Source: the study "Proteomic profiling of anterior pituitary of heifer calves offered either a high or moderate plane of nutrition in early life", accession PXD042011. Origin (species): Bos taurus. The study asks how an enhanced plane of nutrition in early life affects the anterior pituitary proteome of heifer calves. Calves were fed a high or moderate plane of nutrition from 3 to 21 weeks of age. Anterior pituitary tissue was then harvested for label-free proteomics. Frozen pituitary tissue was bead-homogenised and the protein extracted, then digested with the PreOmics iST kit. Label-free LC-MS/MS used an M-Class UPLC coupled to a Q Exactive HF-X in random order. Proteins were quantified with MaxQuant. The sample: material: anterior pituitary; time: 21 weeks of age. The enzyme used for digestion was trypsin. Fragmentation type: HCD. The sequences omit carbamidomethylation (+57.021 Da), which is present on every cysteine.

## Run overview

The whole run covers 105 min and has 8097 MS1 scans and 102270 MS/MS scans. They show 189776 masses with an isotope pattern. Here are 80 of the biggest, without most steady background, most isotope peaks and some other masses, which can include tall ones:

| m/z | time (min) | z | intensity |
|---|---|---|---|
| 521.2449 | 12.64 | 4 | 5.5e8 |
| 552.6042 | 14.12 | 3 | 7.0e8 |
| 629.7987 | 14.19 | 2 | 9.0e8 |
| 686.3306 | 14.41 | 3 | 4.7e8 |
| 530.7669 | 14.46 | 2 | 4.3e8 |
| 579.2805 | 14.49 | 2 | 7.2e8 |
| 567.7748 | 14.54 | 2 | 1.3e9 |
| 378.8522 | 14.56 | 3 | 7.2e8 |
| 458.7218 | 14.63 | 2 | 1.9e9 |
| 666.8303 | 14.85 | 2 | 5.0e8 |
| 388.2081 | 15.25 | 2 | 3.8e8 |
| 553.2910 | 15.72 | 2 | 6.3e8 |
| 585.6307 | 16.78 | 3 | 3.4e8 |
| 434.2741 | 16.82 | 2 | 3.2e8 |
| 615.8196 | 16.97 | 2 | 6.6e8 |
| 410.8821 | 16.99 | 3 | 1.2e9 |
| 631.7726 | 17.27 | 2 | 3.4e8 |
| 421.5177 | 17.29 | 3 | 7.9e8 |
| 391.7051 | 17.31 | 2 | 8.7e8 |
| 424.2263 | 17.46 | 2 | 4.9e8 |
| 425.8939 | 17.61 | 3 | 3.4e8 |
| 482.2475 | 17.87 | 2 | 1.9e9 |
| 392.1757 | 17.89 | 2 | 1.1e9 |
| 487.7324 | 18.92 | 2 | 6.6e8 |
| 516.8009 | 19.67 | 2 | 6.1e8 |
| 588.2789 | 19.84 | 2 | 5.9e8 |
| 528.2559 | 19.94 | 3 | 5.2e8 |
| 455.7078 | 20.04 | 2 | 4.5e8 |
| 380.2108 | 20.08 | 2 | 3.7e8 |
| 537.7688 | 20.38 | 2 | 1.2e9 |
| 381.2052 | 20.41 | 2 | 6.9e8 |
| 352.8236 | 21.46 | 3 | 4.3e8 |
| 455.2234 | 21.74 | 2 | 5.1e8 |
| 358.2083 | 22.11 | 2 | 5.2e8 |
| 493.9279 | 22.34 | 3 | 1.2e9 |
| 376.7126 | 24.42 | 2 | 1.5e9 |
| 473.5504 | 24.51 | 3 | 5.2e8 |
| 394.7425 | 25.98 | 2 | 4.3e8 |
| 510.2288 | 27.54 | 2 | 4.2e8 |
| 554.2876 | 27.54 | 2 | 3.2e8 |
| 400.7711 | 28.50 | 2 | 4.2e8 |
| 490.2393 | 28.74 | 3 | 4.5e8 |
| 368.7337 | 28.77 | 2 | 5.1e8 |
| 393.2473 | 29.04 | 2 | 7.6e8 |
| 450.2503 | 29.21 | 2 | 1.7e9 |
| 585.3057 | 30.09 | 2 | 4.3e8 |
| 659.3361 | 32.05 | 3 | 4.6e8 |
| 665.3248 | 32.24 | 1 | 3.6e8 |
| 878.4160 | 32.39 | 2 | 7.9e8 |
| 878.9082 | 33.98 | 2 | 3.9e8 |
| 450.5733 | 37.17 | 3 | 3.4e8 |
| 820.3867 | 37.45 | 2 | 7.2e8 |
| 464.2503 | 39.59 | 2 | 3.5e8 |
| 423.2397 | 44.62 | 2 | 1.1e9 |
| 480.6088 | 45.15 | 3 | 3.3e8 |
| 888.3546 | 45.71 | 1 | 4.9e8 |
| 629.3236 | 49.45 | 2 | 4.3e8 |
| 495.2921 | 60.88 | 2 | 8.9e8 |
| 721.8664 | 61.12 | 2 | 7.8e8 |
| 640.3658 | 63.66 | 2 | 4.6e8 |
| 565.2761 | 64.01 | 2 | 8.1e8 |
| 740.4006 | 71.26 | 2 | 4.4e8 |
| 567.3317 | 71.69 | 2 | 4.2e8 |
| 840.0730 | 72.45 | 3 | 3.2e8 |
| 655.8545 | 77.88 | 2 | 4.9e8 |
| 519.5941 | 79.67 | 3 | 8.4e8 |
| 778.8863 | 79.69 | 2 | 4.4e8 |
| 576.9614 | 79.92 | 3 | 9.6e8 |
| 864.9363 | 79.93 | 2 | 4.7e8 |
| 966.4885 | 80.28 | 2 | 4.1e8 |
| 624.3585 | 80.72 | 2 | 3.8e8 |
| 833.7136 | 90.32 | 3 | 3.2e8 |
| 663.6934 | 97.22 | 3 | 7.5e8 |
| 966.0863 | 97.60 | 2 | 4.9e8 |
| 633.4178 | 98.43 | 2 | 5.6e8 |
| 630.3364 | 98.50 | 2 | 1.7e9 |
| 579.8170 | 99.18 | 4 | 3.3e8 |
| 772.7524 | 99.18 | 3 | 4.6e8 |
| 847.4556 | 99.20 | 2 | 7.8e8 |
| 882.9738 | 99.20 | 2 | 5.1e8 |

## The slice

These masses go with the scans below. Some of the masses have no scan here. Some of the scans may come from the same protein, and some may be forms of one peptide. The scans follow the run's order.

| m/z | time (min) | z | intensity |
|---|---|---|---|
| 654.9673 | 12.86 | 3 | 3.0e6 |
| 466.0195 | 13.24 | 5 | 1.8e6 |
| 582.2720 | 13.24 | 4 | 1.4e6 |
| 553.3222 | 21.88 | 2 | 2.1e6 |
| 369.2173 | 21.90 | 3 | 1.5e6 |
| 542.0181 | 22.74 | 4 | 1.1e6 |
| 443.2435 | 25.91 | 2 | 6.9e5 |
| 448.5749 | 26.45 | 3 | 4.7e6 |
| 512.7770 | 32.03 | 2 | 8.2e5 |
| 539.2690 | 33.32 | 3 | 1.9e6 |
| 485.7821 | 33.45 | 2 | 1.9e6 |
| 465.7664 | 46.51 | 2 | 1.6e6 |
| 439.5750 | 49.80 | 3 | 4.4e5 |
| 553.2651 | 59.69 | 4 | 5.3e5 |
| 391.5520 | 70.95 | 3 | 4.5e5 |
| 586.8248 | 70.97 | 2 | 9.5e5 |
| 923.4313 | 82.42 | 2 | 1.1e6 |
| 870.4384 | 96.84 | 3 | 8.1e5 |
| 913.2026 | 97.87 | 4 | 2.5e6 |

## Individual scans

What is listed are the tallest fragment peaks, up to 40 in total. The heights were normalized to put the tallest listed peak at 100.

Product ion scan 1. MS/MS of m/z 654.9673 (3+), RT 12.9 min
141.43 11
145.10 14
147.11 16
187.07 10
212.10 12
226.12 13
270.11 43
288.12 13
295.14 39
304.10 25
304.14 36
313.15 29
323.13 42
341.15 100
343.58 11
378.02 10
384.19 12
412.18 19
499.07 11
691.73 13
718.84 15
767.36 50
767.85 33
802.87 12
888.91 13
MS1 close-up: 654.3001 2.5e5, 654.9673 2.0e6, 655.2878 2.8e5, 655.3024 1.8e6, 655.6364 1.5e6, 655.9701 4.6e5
Possible sequences:
1. EGTAAPSENGDTKTEEAQK - fairly high, 90%
Source protein: High mobility group nucleosome-binding domain-containing protein 3 (HMGN3, Q3ZBV4)
Peak annotations:
147.11	y1
187.07	b2
270.11	b3-H2O
288.12	b3
341.15	b4-H2O
412.18	b5-H2O
718.84	y13^2
767.36	y14^2
802.87	y15^2
888.91	y17^2

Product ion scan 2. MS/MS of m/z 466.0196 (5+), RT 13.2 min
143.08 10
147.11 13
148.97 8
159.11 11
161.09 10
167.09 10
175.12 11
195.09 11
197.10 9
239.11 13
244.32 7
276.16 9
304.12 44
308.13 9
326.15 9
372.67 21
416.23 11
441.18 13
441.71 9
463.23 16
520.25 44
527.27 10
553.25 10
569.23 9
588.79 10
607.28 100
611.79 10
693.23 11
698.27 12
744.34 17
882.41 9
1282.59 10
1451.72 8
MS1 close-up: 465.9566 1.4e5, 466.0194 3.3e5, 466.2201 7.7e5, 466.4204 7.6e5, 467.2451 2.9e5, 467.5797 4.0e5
Possible sequences:
1. VSTHDQELGHLNNHHSGGGSSR - fairly high, 90%
Source protein: EMILIN-1 (EMILIN1, E1BLS8)
Peak annotations:
159.11	a2
167.09	int. GH-CO
175.12	y1
195.09	int. GH
239.11	int. TH
308.13	int. STH-H2O
326.15	int. STH
372.67	y8^2
441.18	int. STHD
463.23	y5
520.25	y6
607.28	y7
611.79	y12^2
744.34	y8

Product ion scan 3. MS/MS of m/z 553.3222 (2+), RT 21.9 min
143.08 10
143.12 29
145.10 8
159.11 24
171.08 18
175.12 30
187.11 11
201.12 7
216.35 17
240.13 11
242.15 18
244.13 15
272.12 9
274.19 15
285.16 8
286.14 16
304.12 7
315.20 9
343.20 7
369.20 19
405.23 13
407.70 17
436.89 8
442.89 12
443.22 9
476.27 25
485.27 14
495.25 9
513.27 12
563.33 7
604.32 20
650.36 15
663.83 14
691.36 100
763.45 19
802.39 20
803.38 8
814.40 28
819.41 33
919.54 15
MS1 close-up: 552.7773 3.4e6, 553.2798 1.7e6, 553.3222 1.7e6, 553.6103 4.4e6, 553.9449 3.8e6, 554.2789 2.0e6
Possible sequences:
1. SVGVISPYRK - high, 99%
Source protein: Putative helicase MOV-10 (MOV10, Q0V8H6)
Peak annotations:
159.11	a2
187.11	b2
244.13	b3
315.20	a4
343.20	b4
563.33	y4
650.36	y5
763.45	y6
919.54	y8
Another precursor seems to contribute: GDLQSQAMVR, charge 2, m/z 552.78; its peaks: y1 175.12, y2 274.19, b3 286.14, y3 405.23, y4 476.27, y5 604.32, y6 691.36, y7 819.41

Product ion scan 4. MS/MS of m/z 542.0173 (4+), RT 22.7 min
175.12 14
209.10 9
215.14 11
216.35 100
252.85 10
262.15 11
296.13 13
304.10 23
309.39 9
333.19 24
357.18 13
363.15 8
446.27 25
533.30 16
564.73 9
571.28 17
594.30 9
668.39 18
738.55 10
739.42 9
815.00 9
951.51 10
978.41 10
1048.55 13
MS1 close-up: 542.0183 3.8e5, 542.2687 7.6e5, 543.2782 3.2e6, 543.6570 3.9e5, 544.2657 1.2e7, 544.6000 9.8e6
Possible sequences:
1. GTHLGGASGQGGHPPGYTSLASR - fairly high, 90%
Source protein: EMILIN-1 (EMILIN1, E1BLS8)
Peak annotations:
175.12	y1
262.15	y2
296.13	b3
333.19	y3
446.27	y4
533.30	y5
594.30	b7
1048.55	y10

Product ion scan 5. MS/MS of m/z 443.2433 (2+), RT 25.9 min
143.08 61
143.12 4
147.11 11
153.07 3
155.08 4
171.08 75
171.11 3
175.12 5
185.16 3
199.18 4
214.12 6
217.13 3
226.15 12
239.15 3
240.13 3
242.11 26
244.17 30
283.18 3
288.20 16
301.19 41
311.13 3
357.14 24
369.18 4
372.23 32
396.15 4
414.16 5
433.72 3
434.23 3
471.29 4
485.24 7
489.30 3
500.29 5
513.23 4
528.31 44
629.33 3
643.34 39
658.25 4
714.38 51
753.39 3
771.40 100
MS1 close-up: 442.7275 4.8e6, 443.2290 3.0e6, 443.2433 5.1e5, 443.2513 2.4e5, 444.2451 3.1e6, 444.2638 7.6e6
Possible sequences:
1. AATAAAQGPK - low, 55%
Source protein: Zinc finger protein 48 (ZNF48, A0AAF6DM60), if the peptide is right
Peak annotations:
143.08	b2
147.11	y1
214.12	int. AAA
226.15	y2-H2O
244.17	y2
283.18	y3-H2O
301.19	y3
500.29	y5

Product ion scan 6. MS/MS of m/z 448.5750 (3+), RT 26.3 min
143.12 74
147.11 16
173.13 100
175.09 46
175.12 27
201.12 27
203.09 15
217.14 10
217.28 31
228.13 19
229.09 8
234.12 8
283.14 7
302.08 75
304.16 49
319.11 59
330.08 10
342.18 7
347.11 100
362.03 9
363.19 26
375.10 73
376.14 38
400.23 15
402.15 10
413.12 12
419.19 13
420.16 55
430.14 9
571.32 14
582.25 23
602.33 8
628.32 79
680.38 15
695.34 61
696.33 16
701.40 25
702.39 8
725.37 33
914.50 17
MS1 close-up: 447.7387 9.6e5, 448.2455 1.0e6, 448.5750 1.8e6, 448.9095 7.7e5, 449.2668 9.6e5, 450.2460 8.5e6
Possible sequences:
1. AMLNNVVRPSDK - high, 99%
Source protein: Protein HTATIP2 (HTATIP2, A0AAA9SZM8)
Peak annotations:
147.11	y1
175.09	y3^2
203.09	b2
571.32	y10^2
602.33	y5
628.32	y11-NH3^2
701.40	y6
725.37	b7-NH3
914.50	y8

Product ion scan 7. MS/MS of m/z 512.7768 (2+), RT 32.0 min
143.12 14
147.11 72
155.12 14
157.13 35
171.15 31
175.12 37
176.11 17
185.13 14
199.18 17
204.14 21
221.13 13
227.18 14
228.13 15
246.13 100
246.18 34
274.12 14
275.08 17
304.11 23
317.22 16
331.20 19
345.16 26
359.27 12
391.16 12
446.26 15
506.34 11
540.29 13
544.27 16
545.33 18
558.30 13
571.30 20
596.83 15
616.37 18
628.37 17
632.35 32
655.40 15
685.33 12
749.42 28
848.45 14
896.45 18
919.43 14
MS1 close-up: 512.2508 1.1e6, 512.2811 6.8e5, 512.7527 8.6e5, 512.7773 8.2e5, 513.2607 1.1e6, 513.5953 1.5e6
Possible sequences:
1. KGDFVFPSK - fairly high, 90%
Source protein: Putative helicase MOV-10 (MOV10, Q0V8H6)
Peak annotations:
147.11	y1
331.20	y3
896.45	y8

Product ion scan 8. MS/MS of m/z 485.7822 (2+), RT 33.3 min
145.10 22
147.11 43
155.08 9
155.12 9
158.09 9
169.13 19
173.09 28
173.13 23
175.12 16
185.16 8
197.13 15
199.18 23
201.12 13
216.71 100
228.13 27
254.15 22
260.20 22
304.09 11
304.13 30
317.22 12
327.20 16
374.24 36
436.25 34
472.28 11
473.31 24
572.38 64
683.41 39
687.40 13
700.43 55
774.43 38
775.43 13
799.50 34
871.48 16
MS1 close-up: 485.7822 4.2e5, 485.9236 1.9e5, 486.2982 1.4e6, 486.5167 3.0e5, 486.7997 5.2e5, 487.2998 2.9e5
Possible sequences:
1. VPSGLQELK - high, 99%
Source protein: Asporin (ASPN, Q3ZBN5)
Peak annotations:
147.11	y1
169.13	a2
197.13	b2
260.20	y2
436.25	y8^2
687.40	y6
774.43	y7
871.48	y8
Another precursor seems to contribute: ATVQVVGGLK, charge 2, m/z 486.30; its peaks: b2 173.09, y3 317.22, y4 374.24, y5 473.31, y7 700.43, y8 799.50

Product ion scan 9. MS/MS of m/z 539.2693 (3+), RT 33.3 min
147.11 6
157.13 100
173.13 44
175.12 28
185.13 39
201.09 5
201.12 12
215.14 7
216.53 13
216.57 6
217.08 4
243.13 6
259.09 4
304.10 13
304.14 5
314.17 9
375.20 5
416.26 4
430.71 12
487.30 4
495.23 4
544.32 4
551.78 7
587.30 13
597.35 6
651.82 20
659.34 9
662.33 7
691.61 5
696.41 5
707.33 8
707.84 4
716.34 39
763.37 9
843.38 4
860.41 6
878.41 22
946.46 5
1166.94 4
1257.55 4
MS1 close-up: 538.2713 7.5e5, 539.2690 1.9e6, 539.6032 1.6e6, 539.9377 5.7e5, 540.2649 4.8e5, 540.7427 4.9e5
Possible sequences:
1. ALEEALEAREEAER - high, 99%
Source protein: Myosin-10 (MYH10, Q27991)
Peak annotations:
157.13	a2
175.12	y1
185.13	b2
201.09	int. EA
215.14	int. LE-CO
243.13	int. LE
259.09	int. EE
314.17	b3
375.20	y3
430.71	y7^2
495.23	y8^2
551.78	y9^2
587.30	y10^2
651.82	y11^2
707.33	y12-H2O^2
716.34	y12^2

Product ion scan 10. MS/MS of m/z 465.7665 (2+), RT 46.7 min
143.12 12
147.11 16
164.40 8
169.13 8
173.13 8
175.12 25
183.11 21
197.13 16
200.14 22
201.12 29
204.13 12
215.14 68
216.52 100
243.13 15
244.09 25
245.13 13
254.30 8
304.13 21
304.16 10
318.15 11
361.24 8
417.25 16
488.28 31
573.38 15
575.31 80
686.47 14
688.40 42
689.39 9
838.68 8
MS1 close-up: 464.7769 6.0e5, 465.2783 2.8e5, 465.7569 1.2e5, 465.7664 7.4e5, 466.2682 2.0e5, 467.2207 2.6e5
Possible sequences:
1. EILSALER - high, 99%
Source protein: EMILIN-1 (EMILIN1, E1BLS8)
Peak annotations:
173.13	int. LS-CO
175.12	y1
183.11	int. LS-H2O
201.12	int. LS
215.14	a2
243.13	b2
304.16	y2
417.25	y3
488.28	y4
575.31	y5
688.40	y6

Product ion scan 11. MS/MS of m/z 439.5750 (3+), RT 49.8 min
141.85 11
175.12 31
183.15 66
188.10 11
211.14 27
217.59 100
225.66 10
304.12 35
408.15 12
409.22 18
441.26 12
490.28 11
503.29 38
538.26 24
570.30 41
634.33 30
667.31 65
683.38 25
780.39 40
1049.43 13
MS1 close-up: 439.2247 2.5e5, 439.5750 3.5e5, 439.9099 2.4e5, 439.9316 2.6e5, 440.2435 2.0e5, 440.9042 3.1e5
Possible sequences:
1. GRLNELMSQIR - high, 99%
Source protein: 54 kDa nucleoporin (NUP54, A0AAA9TE19)
Peak annotations:
175.12	y1
441.26	b4
503.29	y4
570.30	b5
634.33	y5
683.38	b6

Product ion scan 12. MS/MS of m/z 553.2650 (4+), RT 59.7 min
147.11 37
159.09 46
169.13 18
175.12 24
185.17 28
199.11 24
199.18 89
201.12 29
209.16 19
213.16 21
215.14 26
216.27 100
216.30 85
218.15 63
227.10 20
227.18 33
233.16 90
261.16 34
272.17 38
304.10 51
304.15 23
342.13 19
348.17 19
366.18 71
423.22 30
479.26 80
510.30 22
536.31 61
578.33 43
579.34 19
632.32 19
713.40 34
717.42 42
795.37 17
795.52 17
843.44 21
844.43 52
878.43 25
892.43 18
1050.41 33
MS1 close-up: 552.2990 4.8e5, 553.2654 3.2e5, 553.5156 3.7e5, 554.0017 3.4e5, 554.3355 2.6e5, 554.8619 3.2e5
Possible sequences:
1. DIHLVPEDIKPCCNWDAK - fairly high, 90%
Source protein: Putative helicase MOV-10 (MOV10, Q0V8H6)
Peak annotations:
147.11	y1
159.09	immonium W
201.12	a2
218.15	y2
342.13	int. PED
348.17	b3-H2O
366.18	b3
479.26	b4
578.33	b5
1050.41	y8

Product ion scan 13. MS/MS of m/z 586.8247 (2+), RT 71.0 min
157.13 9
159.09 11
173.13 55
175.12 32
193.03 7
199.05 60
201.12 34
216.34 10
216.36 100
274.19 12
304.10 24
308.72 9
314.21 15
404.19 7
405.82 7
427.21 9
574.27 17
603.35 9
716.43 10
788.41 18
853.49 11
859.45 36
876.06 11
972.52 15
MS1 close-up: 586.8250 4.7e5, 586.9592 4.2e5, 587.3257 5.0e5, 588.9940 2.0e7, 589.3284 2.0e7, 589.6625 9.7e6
Possible sequences:
1. SLLATIFHDR - high, 99%
Source protein: Putative helicase MOV-10 (MOV10, Q0V8H6)
Peak annotations:
173.13	a2
175.12	y1
201.12	b2
314.21	b3
427.21	y3
574.27	y4
788.41	y6
859.45	y7
972.52	y8

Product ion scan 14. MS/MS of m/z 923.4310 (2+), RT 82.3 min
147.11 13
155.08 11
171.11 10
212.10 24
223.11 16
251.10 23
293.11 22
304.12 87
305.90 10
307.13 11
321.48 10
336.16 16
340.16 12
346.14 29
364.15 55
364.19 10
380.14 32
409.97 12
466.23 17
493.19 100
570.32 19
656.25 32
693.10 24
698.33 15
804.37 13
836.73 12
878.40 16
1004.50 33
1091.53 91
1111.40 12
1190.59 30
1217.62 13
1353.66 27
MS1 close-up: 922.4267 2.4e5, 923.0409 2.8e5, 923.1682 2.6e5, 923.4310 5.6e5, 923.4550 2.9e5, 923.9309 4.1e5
Possible sequences:
1. [+42.0106]-ASYEYVSPEQLAGFDK - fairly high, 90%
Source protein: Ethanolaminephosphotransferase 1 (SELENOI, Q17QM4)
Peak annotations:
147.11	y1
223.11	int. SY-CO
251.10	int. SY
293.11	int. YE
336.16	a3
346.14	b3-H2O
364.15	b3
380.14	int. SYE
466.23	y4
493.19	b4
656.25	b5
1004.50	y9
1091.53	y10
1190.59	y11
1353.66	y12

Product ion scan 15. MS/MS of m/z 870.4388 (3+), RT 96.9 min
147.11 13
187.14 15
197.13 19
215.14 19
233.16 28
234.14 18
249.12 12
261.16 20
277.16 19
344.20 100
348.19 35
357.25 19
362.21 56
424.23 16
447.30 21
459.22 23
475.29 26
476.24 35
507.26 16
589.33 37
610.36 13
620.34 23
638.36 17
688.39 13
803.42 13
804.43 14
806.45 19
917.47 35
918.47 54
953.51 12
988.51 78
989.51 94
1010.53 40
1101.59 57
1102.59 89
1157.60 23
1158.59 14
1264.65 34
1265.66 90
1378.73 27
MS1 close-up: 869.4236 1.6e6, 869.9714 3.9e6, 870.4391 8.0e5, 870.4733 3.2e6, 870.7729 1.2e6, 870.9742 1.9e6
Possible sequences:
1. SKPFAFGNSSATGSLFGFSFNTPLK - fairly high, 90%
Source protein: E3 SUMO-protein ligase RanBP2 (RANBP2, P48820)
Peak annotations:
147.11	y1
357.25	y3
806.45	y7
953.51	y8
1010.53	y9
1157.60	y10

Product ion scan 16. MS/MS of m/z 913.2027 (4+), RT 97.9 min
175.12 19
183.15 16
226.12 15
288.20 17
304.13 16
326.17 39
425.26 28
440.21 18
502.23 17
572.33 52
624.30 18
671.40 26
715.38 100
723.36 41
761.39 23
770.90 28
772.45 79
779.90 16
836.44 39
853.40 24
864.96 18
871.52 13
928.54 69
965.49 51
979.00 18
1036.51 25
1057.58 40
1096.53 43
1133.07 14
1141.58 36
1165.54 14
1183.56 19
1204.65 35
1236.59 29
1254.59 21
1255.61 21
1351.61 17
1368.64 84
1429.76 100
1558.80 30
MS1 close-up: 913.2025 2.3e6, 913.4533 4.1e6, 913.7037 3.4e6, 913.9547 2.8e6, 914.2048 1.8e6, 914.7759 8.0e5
Possible sequences:
1. GMNALHVLEMSANPLDNNGIEPGAFEGVTVFHIR - high, 99%
Source protein: Asporin (ASPN, Q3ZBN5)
Peak annotations:
175.12	y1
226.12	int. PGA
288.20	y2
326.17	int. PLD
425.26	y3
440.21	int. NPLD
502.23	int. PGAFE
572.33	y4
624.30	b6
671.40	y5
715.38	y13^2
723.36	b7
761.39	y21^3
770.90	y14-H2O^2
772.45	y6
779.90	y14^2
836.44	b8
864.96	y16^2
871.52	y7
928.54	y8
965.49	b9
979.00	y18^2
1036.51	y19^2
1057.58	y9
1096.53	b10
1133.07	y21-NH3^2
1141.58	y21^2
1165.54	b11-H2O
1183.56	b11
1204.65	y10
1236.59	b12-H2O
1254.59	b12
1351.61	b13-NH3
1368.64	b13
1429.76	y13
1558.80	y14

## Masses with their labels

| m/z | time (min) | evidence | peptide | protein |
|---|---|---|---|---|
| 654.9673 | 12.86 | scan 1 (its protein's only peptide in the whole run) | EGTAAPSENGDTKTEEAQK | HMGN3 (rests on one peptide) |
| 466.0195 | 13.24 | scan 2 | VSTHDQELGHLNNHHSGGGSSR | EMILIN1 |
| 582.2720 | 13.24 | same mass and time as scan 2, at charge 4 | VSTHDQELGHLNNHHSGGGSSR | EMILIN1 |
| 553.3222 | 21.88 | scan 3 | SVGVISPYRK | MOV10 |
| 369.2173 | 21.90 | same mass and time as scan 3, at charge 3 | SVGVISPYRK | MOV10 |
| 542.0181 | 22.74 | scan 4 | GTHLGGASGQGGHPPGYTSLASR | EMILIN1 |
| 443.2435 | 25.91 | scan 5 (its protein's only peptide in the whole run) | AATAAAQGPK (uncertain) | ZNF48, if the peptide is right (rests on one peptide) |
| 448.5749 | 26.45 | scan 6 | AMLNNVVRPSDK | HTATIP2 |
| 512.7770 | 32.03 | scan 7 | KGDFVFPSK | MOV10 |
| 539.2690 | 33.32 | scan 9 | ALEEALEAREEAER | MYH10 |
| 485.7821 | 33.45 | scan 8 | VPSGLQELK | ASPN |
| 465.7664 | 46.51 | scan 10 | EILSALER | EMILIN1 |
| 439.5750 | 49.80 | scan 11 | GRLNELMSQIR | NUP54 |
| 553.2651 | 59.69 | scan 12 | DIHLVPEDIKPCCNWDAK | MOV10 |
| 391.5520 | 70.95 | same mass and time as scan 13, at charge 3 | SLLATIFHDR | MOV10 |
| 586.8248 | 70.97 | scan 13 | SLLATIFHDR | MOV10 |
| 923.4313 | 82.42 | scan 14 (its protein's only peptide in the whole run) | [+42.0106]-ASYEYVSPEQLAGFDK | SELENOI (rests on one peptide) |
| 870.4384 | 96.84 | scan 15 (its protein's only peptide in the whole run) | SKPFAFGNSSATGSLFGFSFNTPLK | RANBP2 (rests on one peptide) |
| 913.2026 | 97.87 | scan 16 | GMNALHVLEMSANPLDNNGIEPGAFEGVTVFHIR | ASPN |

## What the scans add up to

- Scans 2, 4 and 10: 3 peptides of EMILIN-1 (EMILIN1, E1BLS8). These scans cover residues 264-285, 394-416 and 505-512 of its 1026 residues.
- Scans 3, 7, 12 and 13: 4 peptides of Putative helicase MOV-10 (MOV10, Q0V8H6). These scans cover residues 105-114, 584-610 and 826-835 of its 1003 residues.
- Scans 8 and 16: 2 peptides of Asporin (ASPN, Q3ZBN5). These scans cover residues 183-216 and 294-302 of its 370 residues.